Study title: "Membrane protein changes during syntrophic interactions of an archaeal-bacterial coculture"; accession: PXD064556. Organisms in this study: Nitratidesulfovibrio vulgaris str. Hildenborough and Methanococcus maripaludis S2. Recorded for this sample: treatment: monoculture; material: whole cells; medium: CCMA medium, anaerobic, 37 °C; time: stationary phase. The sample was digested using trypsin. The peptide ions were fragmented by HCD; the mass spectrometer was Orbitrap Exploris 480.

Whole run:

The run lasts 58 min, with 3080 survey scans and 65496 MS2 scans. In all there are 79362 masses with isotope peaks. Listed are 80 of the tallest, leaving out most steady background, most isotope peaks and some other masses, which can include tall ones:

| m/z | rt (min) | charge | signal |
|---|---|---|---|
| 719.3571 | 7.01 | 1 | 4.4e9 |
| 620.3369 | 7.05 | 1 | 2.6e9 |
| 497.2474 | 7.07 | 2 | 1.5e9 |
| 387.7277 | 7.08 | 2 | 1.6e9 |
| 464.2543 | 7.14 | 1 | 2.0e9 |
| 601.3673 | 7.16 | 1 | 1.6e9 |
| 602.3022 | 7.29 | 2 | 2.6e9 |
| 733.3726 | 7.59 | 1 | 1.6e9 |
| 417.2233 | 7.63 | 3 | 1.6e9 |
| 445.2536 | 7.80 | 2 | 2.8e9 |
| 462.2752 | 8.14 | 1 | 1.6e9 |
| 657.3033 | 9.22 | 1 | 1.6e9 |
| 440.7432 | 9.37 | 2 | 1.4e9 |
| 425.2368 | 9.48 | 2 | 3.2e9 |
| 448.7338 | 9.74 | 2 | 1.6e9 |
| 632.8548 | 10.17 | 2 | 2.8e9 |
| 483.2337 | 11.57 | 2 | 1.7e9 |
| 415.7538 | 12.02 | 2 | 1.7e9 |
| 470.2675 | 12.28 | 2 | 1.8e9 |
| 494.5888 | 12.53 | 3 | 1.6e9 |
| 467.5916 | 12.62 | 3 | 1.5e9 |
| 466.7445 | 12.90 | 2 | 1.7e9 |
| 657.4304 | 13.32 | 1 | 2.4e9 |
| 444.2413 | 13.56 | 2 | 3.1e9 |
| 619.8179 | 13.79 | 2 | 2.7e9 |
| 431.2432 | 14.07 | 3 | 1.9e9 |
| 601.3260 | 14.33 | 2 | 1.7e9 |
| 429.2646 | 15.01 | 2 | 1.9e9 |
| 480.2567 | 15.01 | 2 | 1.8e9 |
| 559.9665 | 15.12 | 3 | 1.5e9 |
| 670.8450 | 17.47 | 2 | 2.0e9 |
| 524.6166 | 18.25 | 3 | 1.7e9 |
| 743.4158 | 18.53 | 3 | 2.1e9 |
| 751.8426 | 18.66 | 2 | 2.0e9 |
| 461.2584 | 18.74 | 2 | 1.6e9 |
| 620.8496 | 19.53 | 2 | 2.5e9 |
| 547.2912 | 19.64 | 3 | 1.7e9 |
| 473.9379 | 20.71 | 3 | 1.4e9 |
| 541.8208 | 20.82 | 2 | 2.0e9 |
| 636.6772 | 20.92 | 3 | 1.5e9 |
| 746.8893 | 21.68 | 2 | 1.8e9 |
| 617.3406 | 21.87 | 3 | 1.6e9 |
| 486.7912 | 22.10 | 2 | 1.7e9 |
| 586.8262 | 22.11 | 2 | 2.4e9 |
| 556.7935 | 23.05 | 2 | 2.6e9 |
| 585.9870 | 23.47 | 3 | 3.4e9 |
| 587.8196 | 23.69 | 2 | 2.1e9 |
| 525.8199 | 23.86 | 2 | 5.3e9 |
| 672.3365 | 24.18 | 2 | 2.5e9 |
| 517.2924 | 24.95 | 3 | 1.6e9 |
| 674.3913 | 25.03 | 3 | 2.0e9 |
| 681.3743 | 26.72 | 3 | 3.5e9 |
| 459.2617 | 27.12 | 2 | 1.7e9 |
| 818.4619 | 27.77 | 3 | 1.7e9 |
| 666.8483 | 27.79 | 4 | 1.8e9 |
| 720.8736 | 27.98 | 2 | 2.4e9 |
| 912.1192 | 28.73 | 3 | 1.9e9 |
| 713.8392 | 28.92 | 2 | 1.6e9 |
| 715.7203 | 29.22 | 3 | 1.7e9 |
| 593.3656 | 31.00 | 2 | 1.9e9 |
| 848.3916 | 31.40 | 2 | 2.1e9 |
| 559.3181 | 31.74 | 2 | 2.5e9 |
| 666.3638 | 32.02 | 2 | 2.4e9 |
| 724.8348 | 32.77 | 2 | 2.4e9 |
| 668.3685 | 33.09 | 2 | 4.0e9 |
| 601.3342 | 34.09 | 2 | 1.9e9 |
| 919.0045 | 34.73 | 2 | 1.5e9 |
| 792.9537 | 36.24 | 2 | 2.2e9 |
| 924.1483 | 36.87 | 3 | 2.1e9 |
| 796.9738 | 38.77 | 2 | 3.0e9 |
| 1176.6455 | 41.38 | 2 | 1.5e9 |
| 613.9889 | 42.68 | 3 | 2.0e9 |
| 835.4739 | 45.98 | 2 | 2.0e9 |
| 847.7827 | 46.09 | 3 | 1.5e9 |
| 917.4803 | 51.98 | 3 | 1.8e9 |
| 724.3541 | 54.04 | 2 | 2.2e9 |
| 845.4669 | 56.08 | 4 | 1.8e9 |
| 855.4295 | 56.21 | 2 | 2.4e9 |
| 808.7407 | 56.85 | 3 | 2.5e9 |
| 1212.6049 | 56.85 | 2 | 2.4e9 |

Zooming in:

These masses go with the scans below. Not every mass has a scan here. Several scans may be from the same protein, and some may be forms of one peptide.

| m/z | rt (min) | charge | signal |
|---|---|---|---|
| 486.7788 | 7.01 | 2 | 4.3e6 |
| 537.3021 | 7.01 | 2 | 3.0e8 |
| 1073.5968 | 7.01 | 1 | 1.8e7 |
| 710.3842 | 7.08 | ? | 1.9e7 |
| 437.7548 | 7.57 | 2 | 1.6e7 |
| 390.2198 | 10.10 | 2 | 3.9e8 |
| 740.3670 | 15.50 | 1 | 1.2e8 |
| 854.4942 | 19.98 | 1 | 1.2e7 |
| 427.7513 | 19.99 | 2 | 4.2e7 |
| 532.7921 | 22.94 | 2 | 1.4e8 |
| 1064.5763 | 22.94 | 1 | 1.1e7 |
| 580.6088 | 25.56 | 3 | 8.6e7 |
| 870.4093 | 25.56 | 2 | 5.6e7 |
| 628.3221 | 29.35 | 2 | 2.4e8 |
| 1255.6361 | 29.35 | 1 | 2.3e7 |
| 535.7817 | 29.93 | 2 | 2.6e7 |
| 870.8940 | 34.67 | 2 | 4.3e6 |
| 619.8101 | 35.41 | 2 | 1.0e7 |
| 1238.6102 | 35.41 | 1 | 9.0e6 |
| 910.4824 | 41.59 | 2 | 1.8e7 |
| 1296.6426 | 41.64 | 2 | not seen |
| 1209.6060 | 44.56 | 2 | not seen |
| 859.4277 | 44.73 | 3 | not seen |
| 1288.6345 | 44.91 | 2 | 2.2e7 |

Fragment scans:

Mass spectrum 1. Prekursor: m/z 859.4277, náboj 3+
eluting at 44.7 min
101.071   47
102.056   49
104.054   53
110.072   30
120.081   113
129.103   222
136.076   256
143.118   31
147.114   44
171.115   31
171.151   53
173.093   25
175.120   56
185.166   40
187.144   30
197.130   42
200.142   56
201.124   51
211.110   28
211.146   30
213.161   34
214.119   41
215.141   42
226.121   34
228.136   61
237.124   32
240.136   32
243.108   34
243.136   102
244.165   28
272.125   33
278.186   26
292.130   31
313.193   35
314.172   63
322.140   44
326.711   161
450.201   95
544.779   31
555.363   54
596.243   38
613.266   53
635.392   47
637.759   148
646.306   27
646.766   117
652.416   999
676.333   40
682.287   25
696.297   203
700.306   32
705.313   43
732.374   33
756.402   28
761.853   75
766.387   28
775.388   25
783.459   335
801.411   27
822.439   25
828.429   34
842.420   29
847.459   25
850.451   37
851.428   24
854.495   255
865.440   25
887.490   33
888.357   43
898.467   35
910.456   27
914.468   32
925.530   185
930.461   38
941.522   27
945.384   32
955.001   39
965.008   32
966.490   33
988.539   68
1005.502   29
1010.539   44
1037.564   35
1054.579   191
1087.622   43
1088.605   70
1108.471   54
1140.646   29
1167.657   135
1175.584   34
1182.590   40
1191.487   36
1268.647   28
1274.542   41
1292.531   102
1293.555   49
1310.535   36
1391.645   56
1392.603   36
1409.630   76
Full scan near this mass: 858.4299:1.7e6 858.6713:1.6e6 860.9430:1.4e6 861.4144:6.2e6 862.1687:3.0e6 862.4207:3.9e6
Best match: TGYQYSGMGYTTVIEAAMPPLVAR (confidence 99%)
Assigned peaks:
ion	m/z
Q immonium	101.07
E immonium	102.06
M immonium	104.05
Y immonium	136.08
int VA-28	143.12
int VA	171.12
y1	175.12
int VI-28	185.17
int TV	201.12
int PL	211.15
int VI	213.16
int IE-28	215.14
int IE	243.14
int EAA	272.13
y5^2+	278.19
int YQ	292.13
int IEA	314.17
b3	322.14
y6^2+	326.71
b4	450.20
y5	555.36
b5-17	596.24
b5	613.27
y6-17	635.39
y6	652.42
b6-18	682.29
b6	700.31
y7	783.46
y8	854.50
b8	888.36
y9	925.53
y18-17^2+	930.46
b9	945.38
y10-17	1037.56
y10	1054.58
y11	1167.66
b11-18	1191.49
b12-18	1292.53
b12	1310.54
b13-17	1392.60
b13	1409.63

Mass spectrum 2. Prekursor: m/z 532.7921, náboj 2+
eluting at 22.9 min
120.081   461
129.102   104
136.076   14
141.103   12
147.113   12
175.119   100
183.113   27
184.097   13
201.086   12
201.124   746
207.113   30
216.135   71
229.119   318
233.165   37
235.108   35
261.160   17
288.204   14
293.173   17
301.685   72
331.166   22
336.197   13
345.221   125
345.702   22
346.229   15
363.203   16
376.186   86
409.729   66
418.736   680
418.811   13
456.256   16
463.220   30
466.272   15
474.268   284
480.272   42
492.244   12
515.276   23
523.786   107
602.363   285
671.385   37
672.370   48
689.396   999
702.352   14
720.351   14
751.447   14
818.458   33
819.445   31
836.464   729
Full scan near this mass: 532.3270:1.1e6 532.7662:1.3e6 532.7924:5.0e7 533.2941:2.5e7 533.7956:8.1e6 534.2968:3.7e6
Best match: DLFSKEGLR (confidence 99%)
Assigned peaks:
ion	m/z
F immonium	120.08
y1	175.12
a2	201.12
int FS-28	207.11
int SK	216.14
b2	229.12
int LF-28	233.17
int FS	235.11
int LF	261.16
y2	288.20
y5-17^2+	293.17
y5^2+	301.69
y6-18^2+	336.20
y3	345.22
int FSK	363.20
b3	376.19
y7-18^2+	409.73
y7^2+	418.74
y4-18	456.26
b4	463.22
y8-18^2+	466.27
y4	474.27
int FSKE	492.24
precursor-18^2+	523.79
y5	602.36
y6-18	671.39
y6-17	672.37
y6	689.40
b6-18	702.35
b6	720.35
y7-18	818.46
y7-17	819.45
y7	836.46

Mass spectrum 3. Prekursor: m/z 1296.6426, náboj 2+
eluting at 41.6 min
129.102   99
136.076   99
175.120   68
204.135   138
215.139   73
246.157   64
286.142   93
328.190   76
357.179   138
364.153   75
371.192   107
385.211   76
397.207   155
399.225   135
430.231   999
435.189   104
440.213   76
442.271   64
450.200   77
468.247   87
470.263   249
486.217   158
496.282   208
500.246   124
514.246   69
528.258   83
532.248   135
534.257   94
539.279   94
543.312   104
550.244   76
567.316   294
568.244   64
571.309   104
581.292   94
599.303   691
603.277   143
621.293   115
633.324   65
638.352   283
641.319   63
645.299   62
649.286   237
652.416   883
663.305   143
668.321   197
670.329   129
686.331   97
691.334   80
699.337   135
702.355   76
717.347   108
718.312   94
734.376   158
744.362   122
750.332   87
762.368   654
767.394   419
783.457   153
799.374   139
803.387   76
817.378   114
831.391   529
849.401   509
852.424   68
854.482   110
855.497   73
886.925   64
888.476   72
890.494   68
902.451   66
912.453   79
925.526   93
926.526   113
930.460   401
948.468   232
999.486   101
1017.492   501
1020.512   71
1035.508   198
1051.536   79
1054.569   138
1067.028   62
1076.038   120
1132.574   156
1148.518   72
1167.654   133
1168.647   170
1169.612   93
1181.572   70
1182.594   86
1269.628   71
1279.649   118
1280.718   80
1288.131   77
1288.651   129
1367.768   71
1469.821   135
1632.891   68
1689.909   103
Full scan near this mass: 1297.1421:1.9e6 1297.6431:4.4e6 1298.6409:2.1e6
Against scan 1, this peptide measures about 16.01 Da heavier. Shared peaks include scan 1's b4, y1, y6, y7, y8, y9, y10 and y11.
Best match: TGYQYSGM(ox)GYTTVIEAAMPPLVAR (confidence 90%)
Assigned peaks:
ion	m/z
Y immonium	136.08
y1	175.12
y2	246.16
b4	450.20
y6	652.42
y7	783.46
y8	854.48
y9	925.53
y10	1054.57
y11	1167.65
y11 iso1	1168.65
precursor-17^2+	1288.13
y13	1367.77

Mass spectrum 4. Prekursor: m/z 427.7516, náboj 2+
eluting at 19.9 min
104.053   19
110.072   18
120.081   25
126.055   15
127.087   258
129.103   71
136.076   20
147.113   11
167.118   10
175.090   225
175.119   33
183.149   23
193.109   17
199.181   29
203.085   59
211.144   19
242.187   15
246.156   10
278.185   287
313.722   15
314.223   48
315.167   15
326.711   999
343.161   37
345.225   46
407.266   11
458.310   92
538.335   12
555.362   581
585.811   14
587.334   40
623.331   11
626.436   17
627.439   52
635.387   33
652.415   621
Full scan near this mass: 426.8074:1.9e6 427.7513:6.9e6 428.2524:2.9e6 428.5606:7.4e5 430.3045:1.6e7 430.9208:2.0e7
Against scan 1, the neutral mass is about 1721.77 Da lighter. Recurring here: that scan's y1, y5, y5^2+, y6 and y6^2+.
Best match: AMPPLVAR (confidence 99%)
Assigned peaks:
ion	m/z
M immonium	104.05
a2	175.09
y1	175.12
int PL-28	183.15
b2	203.09
int PL	211.14
y2	246.16
y5^2+	278.19
y6^2+	326.71
y3	345.23
int PPLV	407.27
y4	458.31
y5-17	538.34
y5	555.36
y6-17	635.39
y6	652.42

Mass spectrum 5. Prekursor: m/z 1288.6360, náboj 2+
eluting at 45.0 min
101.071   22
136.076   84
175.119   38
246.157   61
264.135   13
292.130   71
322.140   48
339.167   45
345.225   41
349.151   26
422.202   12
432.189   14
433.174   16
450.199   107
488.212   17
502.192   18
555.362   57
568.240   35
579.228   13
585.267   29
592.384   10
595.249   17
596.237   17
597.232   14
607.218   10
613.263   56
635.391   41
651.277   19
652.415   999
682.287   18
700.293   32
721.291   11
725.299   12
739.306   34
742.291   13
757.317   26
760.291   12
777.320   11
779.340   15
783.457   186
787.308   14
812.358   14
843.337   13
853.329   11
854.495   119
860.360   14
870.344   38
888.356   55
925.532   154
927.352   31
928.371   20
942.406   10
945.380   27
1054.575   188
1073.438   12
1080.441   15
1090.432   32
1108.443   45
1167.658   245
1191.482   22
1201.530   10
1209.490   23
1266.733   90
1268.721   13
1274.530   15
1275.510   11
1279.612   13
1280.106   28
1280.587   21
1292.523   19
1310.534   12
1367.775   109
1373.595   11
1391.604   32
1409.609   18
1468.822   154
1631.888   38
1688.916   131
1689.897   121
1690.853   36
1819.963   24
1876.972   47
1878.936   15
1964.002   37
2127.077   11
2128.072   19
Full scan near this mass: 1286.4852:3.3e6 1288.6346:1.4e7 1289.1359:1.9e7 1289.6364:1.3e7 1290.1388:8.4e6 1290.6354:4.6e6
The same neutral mass as scan 1, in a different charge state and at about the same time. Recurring here: that scan's y1, y5, y6, y7, y8, y9, y10 and y11.
Best match: TGYQYSGMGYTTVIEAAMPPLVAR (confidence 99%)
Assigned peaks:
ion	m/z
Q immonium	101.07
Y immonium	136.08
y1	175.12
y2	246.16
int YQ-28	264.14
int YQ	292.13
b3	322.14
y3	345.23
int GYQ	349.15
a4	422.20
b4-18	432.19
b4-17	433.17
b4	450.20
y5	555.36
a5	585.27
b5-18	595.25
b5-17	596.24
b5	613.26
y6-17	635.39
y6	652.42
b6-18	682.29
b6	700.29
b7-18	739.31
b7	757.32
y7	783.46
y8	854.50
a8	860.36
b8-18	870.34
b8	888.36
y9	925.53
b9	945.38
y10	1054.58
a10	1080.44
b10-18	1090.43
b10	1108.44
y11	1167.66
b11-18	1191.48
b11	1209.49
y12	1266.73
b12-18	1292.52
b12	1310.53
y13	1367.78
b13-18	1391.60
b13	1409.61
y14	1468.82
y15	1631.89
y16	1688.92
y17	1819.96
y18	1876.97
y19	1964.00
y20	2127.08
y20 iso1	2128.07

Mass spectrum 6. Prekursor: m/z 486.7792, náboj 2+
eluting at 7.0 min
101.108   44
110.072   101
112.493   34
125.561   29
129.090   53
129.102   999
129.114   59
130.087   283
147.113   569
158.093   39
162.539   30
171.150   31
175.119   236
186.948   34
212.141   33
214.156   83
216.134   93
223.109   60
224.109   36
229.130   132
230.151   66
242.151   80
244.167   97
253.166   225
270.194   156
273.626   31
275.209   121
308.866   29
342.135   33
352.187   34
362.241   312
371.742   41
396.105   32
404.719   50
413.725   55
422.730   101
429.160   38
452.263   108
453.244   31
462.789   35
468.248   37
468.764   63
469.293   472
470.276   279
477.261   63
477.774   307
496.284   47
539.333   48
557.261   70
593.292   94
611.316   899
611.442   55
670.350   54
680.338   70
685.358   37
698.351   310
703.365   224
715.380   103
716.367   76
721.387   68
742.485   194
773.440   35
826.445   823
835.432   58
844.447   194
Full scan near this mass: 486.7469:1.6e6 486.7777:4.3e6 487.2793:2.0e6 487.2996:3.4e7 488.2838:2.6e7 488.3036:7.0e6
Best match: LRPEDSKK (confidence 98%)
Assigned peaks:
ion	m/z
K immonium	101.11
y1-18	129.10
R immonium	129.11
y1-17	130.09
y1	147.11
int SK	216.13
b2-17	253.17
b2	270.19
y2	275.21
y6^2+	352.19
y3	362.24
b7-18^2+	404.72
b7^2+	413.73
int PEDS	429.16
precursor-18^2+	477.77
b4	496.28
int PEDSK	557.26
b5	611.32
a6	670.35
b6-18	680.34
y6-18	685.36
b6	698.35
y6	703.37
b7	826.45

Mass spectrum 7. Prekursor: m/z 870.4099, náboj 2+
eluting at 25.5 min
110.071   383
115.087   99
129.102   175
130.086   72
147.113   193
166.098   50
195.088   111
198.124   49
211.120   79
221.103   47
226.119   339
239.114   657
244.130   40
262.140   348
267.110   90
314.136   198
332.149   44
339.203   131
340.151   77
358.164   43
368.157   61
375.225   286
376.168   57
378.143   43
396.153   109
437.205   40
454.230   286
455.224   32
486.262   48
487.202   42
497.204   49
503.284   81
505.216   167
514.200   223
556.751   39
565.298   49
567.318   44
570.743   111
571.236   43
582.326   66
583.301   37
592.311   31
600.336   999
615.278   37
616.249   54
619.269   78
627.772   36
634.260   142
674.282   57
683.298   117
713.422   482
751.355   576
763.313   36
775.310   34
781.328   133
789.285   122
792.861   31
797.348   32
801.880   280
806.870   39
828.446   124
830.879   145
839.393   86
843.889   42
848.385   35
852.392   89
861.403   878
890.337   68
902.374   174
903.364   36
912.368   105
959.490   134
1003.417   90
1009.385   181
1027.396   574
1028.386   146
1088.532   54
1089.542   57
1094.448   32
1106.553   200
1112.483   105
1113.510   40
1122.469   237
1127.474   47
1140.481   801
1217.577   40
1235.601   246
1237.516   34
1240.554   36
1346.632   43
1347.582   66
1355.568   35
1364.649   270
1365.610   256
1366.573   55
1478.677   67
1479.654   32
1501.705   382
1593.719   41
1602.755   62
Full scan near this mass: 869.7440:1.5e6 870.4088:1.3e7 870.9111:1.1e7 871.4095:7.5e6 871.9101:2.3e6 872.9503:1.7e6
Best match: HTHEEFMDLPQIDK (confidence 99%)
Assigned peaks:
ion	m/z
H immonium	110.07
y1-18	129.10
y1-17	130.09
y1	147.11
int PQ-28	198.12
a2	211.12
b2-18	221.10
int PQ	226.12
b2	239.11
y2-18	244.13
y2	262.14
int HE	267.11
int LPQ	339.20
b3-18	358.16
int THE	368.16
y3	375.23
int HEE-18	378.14
int HEE	396.15
int DLPQ	454.23
y4-17	486.26
b4-18	487.20
int THEE	497.20
y4	503.28
b4	505.22
b8^2+	514.20
b9^2+	570.74
y5-18	582.33
y5	600.34
b5-18	616.25
b10^2+	619.27
b5	634.26
b11^2+	683.30
y6	713.42
y12^2+	751.36
b6-18	763.31
b6	781.33
b13^2+	797.35
y13^2+	801.88
y7	828.45
precursor-18^2+	861.40
b7	912.37
y8	959.49
b8-18	1009.39
b8	1027.40
y9-17	1089.54
y9	1106.55
a9	1112.48
b9-18	1122.47
b9	1140.48
y10	1235.60
y11-18	1346.63
b11-18	1347.58
y11	1364.65
b12	1478.68
y12	1501.71
y13	1602.76

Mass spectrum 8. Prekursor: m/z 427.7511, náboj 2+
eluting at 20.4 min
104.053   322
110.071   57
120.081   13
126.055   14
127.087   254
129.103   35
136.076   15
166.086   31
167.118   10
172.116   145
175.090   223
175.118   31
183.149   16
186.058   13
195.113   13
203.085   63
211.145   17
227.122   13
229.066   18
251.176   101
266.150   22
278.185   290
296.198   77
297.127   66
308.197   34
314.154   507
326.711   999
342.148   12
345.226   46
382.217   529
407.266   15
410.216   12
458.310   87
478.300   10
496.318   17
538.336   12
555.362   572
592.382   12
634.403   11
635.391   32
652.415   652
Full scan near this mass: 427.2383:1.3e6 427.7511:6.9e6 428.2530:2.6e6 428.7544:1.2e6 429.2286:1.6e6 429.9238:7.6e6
Same precursor as scan 4. Recurring here: that scan's b2, y1, y3, y4, y5, y5^2+, y6 and y6^2+.
Best match: AMPPLVAR (confidence 99%)
Assigned peaks:
ion	m/z
M immonium	104.05
int PP-28	167.12
a2	175.09
y1	175.12
int PL-28	183.15
int PP	195.11
b2	203.09
int PL	211.15
y5^2+	278.19
int PPL	308.20
y6^2+	326.71
y3	345.23
int PPLV	407.27
y4	458.31
int PPLVA	478.30
y5-17	538.34
y5	555.36
y6-17	635.39
y6	652.42

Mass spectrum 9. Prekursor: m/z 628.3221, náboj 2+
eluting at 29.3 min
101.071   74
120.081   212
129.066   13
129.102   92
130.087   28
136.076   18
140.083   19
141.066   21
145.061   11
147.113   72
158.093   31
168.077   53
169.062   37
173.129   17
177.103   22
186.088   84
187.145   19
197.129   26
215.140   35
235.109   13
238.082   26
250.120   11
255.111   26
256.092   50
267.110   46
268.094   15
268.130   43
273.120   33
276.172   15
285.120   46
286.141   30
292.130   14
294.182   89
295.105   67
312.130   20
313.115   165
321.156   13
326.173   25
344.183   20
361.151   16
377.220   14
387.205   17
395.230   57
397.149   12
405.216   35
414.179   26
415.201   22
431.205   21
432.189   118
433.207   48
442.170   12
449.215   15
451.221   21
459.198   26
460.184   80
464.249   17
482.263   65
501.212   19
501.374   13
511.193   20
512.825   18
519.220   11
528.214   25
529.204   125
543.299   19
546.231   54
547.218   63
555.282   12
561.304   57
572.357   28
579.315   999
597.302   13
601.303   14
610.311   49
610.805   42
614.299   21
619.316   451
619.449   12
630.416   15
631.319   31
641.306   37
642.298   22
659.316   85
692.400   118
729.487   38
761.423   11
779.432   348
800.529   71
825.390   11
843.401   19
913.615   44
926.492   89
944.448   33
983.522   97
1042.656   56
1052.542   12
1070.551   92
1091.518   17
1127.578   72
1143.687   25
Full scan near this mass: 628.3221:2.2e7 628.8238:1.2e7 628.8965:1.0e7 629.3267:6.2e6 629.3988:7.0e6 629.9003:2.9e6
Best match: QGSGFSIPSTFK (confidence 99%)
Assigned peaks:
ion	m/z
a1	101.07
F immonium	120.08
y1-18	129.10
y1-17	130.09
int GS	145.06
y1	147.11
a2	158.09
b2-18	168.08
b2-17	169.06
b2	186.09
int FS	235.11
b3-18	255.11
b3-17	256.09
int PST-18	268.13
b3	273.12
y2-18	276.17
int PST	286.14
int SGF	292.13
y2	294.18
b4-18	312.13
b4-17	313.12
y3-18	377.22
y3	395.23
int GFSI	405.22
int PSTF	433.21
b5-18	459.20
b5-17	460.18
y4-18	464.25
y4	482.26
b6-18	546.23
b6-17	547.22
y11-18^2+	555.28
y5-18	561.30
y5	579.32
precursor-18^2+	619.32
b7-18	659.32
y6	692.40
y7-18	761.42
y7	779.43
b9-18	843.40
y8	926.49
b10-18	944.45
y9	983.52
y10-18	1052.54
y10	1070.55
b11-18	1091.52
y11	1127.58
Probably mixed in: LTELAVELLKK [z=2] - b2 215.14, b3 344.18, y4 501.37, y5 630.42, y6 729.49, y7 800.53, y8 913.62, y9 1042.66

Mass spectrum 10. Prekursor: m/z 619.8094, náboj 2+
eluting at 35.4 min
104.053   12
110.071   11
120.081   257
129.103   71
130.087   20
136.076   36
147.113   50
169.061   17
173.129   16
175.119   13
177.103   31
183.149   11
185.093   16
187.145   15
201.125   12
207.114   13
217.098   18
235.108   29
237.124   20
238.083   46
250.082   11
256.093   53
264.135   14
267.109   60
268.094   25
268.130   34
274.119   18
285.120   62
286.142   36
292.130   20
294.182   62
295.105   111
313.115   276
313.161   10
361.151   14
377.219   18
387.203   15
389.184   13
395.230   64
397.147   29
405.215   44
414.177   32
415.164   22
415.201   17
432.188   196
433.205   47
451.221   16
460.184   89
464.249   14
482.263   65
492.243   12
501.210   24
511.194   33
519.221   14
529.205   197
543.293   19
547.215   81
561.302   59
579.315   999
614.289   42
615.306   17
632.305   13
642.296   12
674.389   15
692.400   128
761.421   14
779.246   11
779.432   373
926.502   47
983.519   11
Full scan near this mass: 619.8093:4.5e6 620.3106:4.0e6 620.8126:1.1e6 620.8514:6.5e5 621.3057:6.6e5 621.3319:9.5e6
Relative to scan 9, this peptide measures about 17.03 Da lighter. Recurring here: scan 9's y2, y3, y4, y5, y6, y7, y8 and y9. Shifted by that mass: scan 9's b2 to 169.06, b3 to 256.09.
Best match: (pyro)-QGSGFSIPSTFK (confidence 99%)
Assigned peaks:
ion	m/z
F immonium	120.08
y1-18	129.10
y1-17	130.09
y1	147.11
b2	169.06
int SI-28	173.13
int PS	185.09
int SI	201.13
int FS-28	207.11
int FS-18	217.10
int FS	235.11
b3-18	238.08
b3	256.09
int PST-18	268.13
int SGF-18	274.12
a4	285.12
int PST	286.14
int SGF	292.13
y2	294.18
b4-18	295.11
b4	313.12
y3-18	377.22
y3	395.23
int GFSI	405.22
a5	432.19
b5	460.18
y4-18	464.25
y4	482.26
a6	519.22
b6-18	529.21
b6	547.22
y5-18	561.30
y5	579.32
b7-18	642.30
y6-18	674.39
y6	692.40
y7-18	761.42
y7	779.43
y8	926.50
y9	983.52

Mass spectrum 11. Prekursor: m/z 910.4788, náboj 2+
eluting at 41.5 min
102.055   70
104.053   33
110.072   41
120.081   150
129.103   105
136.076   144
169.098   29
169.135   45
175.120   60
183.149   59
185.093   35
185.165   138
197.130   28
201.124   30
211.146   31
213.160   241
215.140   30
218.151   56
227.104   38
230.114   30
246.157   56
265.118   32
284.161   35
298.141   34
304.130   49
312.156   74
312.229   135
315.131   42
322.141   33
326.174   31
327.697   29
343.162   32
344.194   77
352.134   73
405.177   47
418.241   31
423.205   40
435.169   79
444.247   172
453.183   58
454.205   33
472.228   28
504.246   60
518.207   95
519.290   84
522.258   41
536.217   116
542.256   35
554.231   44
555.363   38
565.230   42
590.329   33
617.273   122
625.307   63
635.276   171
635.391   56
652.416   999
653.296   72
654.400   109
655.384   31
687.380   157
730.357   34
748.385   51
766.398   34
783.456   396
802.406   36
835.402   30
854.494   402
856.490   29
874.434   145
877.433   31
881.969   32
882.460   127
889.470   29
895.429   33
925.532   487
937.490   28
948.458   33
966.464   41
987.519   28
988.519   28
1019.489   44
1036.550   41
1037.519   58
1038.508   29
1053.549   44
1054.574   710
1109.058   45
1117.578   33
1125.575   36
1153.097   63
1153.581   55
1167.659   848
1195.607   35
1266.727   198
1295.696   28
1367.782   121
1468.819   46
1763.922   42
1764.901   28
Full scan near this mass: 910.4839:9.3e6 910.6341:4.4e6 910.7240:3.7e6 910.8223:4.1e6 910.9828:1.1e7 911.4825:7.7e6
Relative to scan 5, the neutral mass is about 756.31 Da lighter. The peaks in common include scan 5's y7, y8, y9, y10, y11, y12, y13 and y14. Shifted by that mass: that scan's b10 to 352.13 (b3 here), b11 to 453.18 (b4 here), b12 to 554.23 (b5 here), b13 to 653.30 (b6 here).
Best match: MGYTTVIEAAMPPLVAR (confidence 99%)
Assigned peaks:
ion	m/z
E immonium	102.06
M immonium	104.05
Y immonium	136.08
y1	175.12
int PL-28	183.15
int VI-28	185.17
int TV	201.12
int PL	211.15
int VI	213.16
y2	246.16
int YT	265.12
int GYT-18	304.13
int GYT	322.14
b3	352.13
b4-18	435.17
b4	453.18
b5-18	536.22
b5	554.23
y5	555.36
a6	625.31
y6-17	635.39
y6	652.42
b6	653.30
y7	783.46
y8	854.49
b8	895.43
y9	925.53
b9-18	948.46
b9	966.46
b10-18	1019.49
y10	1054.57
y11	1167.66
y12	1266.73
y13	1367.78
y14	1468.82

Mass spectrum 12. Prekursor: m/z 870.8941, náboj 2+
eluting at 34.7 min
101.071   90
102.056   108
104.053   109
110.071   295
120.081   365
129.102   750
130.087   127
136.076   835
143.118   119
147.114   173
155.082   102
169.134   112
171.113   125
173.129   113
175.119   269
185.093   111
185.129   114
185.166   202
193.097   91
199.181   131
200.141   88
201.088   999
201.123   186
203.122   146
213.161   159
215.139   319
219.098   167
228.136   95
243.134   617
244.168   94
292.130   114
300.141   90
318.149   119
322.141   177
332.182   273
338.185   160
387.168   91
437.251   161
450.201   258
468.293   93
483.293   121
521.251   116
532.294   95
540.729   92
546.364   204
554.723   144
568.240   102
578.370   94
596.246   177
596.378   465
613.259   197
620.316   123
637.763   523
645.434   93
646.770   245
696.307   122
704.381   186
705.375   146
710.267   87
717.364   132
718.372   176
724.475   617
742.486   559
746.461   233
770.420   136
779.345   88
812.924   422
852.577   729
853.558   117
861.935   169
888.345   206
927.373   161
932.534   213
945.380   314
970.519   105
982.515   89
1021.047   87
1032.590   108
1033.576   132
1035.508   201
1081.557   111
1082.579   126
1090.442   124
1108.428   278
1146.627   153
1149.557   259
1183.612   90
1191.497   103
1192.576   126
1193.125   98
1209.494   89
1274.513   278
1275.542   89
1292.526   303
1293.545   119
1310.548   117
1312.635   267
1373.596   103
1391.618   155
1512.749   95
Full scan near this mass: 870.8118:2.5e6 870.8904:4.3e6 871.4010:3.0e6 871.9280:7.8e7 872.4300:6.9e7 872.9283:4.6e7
Compared with scan 5, the neutral mass is about 835.48 Da lighter. Shared peaks include scan 5's b3, b4, b5, b8, b9, b10, b11 and b12. Shifted by that mass: that scan's y10 to 219.10 (y2 here), y11 to 332.18 (y3 here), y13 to 532.29 (y5 here).
Best match: TGYQYSGMGYTTVIEA (confidence 99%)
Assigned peaks:
ion	m/z
Q immonium	101.07
E immonium	102.06
M immonium	104.05
Y immonium	136.08
y2-18	201.09
y2	219.10
b3	322.14
y3	332.18
b4	450.20
y5	532.29
b5-17	596.25
b5	613.26
b8	888.35
b9-18	927.37
b9	945.38
b10-18	1090.44
b10	1108.43
b11-18	1191.50
b11	1209.49
b12-18	1292.53
b12	1310.55
b13-18	1391.62

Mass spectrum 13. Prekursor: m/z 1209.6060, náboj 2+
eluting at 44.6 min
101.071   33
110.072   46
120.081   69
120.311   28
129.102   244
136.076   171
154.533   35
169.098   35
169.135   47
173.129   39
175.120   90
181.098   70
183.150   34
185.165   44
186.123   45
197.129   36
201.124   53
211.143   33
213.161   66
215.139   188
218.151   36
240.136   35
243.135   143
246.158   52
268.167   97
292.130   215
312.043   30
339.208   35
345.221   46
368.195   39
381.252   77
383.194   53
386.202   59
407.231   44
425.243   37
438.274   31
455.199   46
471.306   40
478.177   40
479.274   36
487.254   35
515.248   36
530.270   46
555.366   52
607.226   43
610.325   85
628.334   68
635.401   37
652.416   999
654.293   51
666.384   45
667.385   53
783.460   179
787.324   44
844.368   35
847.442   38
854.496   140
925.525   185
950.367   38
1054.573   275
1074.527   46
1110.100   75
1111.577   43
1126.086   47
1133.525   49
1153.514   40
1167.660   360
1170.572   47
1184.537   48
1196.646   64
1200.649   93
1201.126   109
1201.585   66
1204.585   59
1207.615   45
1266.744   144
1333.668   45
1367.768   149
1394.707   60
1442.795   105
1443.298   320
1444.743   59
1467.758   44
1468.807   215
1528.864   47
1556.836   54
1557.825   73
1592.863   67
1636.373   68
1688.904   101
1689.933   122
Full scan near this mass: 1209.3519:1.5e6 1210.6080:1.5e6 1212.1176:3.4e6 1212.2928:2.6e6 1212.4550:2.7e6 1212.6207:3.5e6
Compared with scan 5, the neutral mass is about 158.06 Da lighter. The peaks in common include that scan's y8, y9, y10, y11, y12, y13, y14 and y16. Moved by the same mass: that scan's b4 to 292.13 (b2 here), b5 to 455.20 (b3 here), b9 to 787.32 (b7 here), b10 to 950.37 (b8 here).
Best match: YQYSGMGYTTVIEAAMPPLVAR (confidence 99%)
Assigned peaks:
ion	m/z
Q immonium	101.07
Y immonium	136.08
int TV-28	173.13
y1	175.12
int PL-28	183.15
int VI-28	185.17
int TV	201.12
int PL	211.14
int VI	213.16
int IE-28	215.14
int IE	243.14
y2	246.16
b2	292.13
y3	345.22
int PLVA	381.25
b3	455.20
y5	555.37
y6	652.42
y7	783.46
b7	787.32
y8	854.50
y9	925.53
b8	950.37
y10	1054.57
y11	1167.66
y12	1266.74
y13	1367.77
y14	1468.81
y16	1688.90

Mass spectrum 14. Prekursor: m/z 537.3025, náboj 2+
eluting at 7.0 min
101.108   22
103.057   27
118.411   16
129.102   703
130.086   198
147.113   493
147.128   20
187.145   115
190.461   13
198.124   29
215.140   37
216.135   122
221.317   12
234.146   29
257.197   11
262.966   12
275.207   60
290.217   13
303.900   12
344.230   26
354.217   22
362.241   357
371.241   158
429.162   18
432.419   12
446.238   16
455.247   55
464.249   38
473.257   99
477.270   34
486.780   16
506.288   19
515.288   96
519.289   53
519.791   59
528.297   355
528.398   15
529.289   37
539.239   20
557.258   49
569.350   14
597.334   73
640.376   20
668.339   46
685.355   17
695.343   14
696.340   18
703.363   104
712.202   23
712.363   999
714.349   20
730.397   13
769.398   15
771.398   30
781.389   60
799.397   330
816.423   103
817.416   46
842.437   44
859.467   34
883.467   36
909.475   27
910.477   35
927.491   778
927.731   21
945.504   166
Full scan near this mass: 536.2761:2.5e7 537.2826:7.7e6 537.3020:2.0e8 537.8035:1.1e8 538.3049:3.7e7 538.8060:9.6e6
Relative to scan 6, this peptide measures about 101.05 Da heavier. The two peak together, so the shorter may have broken off the longer in the ion source. Recurring here: that scan's y1, y2, y3 and y6. Moved by the same mass: scan 6's b2 to 371.24 (b3 here), b4 to 597.33 (b5 here), b5 to 712.36 (b6 here), b6 to 799.40 (b7 here), b7 to 927.49 (b8 here).
Best match: TLRPEDSKK (confidence 99%)
Assigned peaks:
ion	m/z
K immonium	101.11
y1-18	129.10
y1-17	130.09
y1	147.11
a2	187.15
int SK-18	198.12
b2	215.14
int SK	216.14
y2-18	257.20
y2	275.21
y3-18	344.23
b3-17	354.22
y3	362.24
b3	371.24
int PEDS	429.16
b8-18^2+	455.25
b8^2+	464.25
y4	477.27
y8^2+	486.78
precursor-18^2+	528.30
int PEDSK	557.26
b5	597.33
y6-18	685.36
b6-17	695.34
y6	703.36
b6	712.36
a7	771.40
b7-18	781.39
b7	799.40
y7-17	842.44
y7	859.47
b8-18	909.48
b8	927.49

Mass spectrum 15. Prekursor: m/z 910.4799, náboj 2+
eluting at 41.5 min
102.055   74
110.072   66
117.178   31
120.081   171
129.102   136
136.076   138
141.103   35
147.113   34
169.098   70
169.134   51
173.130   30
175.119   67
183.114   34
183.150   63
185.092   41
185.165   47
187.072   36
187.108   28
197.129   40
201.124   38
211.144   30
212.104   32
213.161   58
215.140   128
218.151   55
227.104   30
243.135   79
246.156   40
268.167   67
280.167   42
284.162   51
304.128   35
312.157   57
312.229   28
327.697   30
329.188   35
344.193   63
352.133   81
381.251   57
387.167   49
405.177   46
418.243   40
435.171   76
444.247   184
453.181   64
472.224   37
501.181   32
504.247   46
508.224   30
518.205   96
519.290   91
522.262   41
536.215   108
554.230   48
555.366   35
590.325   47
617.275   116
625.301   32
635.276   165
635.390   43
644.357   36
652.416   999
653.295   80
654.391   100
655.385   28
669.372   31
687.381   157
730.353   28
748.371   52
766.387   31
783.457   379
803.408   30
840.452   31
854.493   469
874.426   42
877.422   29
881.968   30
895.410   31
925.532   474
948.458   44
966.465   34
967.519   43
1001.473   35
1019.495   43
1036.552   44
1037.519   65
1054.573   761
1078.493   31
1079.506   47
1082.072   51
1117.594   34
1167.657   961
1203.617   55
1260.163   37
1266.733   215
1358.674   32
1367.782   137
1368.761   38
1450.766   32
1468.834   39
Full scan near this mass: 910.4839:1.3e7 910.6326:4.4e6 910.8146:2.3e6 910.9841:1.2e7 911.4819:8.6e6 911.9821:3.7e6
Same precursor as scan 11 and at about the same time. Shared peaks include scan 11's y7, y8, y9, y10, y11, y12, y13 and y14.
Best match: MGYTTVIEAAMPPLVAR (confidence 99%)
Assigned peaks:
ion	m/z
E immonium	102.06
Y immonium	136.08
int TV-28	173.13
y1	175.12
int TV-18	183.11
int PL-28	183.15
int VI-28	185.17
int TV	201.12
int PL	211.14
int VI	213.16
int IE-28	215.14
int IE	243.14
y2	246.16
b3	352.13
int PLVA	381.25
b4-18	435.17
b4	453.18
b5-18	536.22
b5	554.23
y5	555.37
a6	625.30
y6-17	635.39
y6	652.42
b6	653.30
b7-18	748.37
b7	766.39
y7	783.46
y8	854.49
b8-18	877.42
y9	925.53
b9-18	948.46
b9	966.47
b10-18	1019.50
y10	1054.57
y11	1167.66
y12	1266.73
y13	1367.78
y14	1468.83

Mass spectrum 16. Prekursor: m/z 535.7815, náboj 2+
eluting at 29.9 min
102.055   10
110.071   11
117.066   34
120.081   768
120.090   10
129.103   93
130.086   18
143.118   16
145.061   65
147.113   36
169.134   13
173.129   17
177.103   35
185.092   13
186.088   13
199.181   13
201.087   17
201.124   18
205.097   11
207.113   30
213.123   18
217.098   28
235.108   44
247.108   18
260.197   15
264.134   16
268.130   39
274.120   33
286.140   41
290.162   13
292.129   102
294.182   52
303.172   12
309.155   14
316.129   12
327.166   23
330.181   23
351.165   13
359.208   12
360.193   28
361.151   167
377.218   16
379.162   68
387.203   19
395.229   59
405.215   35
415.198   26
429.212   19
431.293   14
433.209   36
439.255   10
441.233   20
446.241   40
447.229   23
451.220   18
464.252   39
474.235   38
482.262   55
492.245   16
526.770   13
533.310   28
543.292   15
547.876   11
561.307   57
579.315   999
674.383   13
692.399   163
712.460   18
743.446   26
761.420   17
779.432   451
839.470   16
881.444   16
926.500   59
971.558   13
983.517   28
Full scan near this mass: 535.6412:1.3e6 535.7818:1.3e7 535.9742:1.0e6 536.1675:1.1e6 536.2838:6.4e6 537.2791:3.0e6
Compared with scan 9, this peptide measures about 185.08 Da lighter. Shared peaks include scan 9's y2, y3, y4, y5, y6, y7, y8 and y9.
Best match: SGFSIPSTFK (confidence 99%)
Assigned peaks:
ion	m/z
a2	117.07
F immonium	120.08
y1-18	129.10
y1-17	130.09
b2	145.06
y1	147.11
int SI-28	173.13
int GF-28	177.10
int PS	185.09
int SI	201.12
int GF	205.10
int FS-28	207.11
int FS-18	217.10
int FS	235.11
a3	264.13
int PST-18	268.13
b3-18	274.12
int PST	286.14
y5^2+	290.16
b3	292.13
y2	294.18
a4	351.17
b4-18	361.15
y3-18	377.22
b4	379.16
y3	395.23
int GFSI	405.22
int PSTF	433.21
y4-18	464.25
b5-18	474.24
y4	482.26
b5	492.25
precursor-18^2+	526.77
y5-18	561.31
y5	579.32
y6-18	674.38
y6	692.40
y7-18	761.42
y7	779.43
y8	926.50
y9	983.52

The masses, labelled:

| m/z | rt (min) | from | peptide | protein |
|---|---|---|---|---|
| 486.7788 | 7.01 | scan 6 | LRPEDSKK | fwdA |
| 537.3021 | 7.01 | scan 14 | TLRPEDSKK | fwdA |
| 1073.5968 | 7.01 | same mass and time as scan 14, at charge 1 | TLRPEDSKK | fwdA |
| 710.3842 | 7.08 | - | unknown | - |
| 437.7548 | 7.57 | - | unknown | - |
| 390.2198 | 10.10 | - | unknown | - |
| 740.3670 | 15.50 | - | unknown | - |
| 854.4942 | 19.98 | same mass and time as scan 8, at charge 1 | AMPPLVAR | fwdA |
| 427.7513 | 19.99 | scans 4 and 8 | AMPPLVAR | fwdA |
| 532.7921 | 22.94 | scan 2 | DLFSKEGLR | fwdA |
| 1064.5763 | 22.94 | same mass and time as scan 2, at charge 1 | DLFSKEGLR | fwdA |
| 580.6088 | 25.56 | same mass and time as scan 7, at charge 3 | HTHEEFMDLPQIDK | fwdA |
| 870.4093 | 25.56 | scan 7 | HTHEEFMDLPQIDK | fwdA |
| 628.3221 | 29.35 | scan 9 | QGSGFSIPSTFK | fwdA |
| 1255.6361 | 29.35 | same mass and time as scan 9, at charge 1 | QGSGFSIPSTFK | fwdA |
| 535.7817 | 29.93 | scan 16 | SGFSIPSTFK | fwdA |
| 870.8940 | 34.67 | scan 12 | TGYQYSGMGYTTVIEA | fwdA |
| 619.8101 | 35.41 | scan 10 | (pyro)-QGSGFSIPSTFK | fwdA |
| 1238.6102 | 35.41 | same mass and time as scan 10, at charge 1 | (pyro)-QGSGFSIPSTFK | fwdA |
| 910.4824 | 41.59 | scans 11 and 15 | MGYTTVIEAAMPPLVAR | fwdA |
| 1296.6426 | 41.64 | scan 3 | TGYQYSGM(ox)GYTTVIEAAMPPLVAR | fwdA |
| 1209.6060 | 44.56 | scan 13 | YQYSGMGYTTVIEAAMPPLVAR | fwdA |
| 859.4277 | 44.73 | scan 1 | TGYQYSGMGYTTVIEAAMPPLVAR | fwdA |
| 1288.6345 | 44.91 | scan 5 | TGYQYSGMGYTTVIEAAMPPLVAR | fwdA |

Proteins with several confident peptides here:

- Scans 1, 2, 3, 4, 5, 6, 7, 8, 9, 10, 11, 12, 13, 14, 15 and 16: 11 peptides of Tungsten containing formylmethanofuran dehydrogenase, subunit A (fwdA, Q6LXU8). These scans cover residues 70-137 of its 567 residues.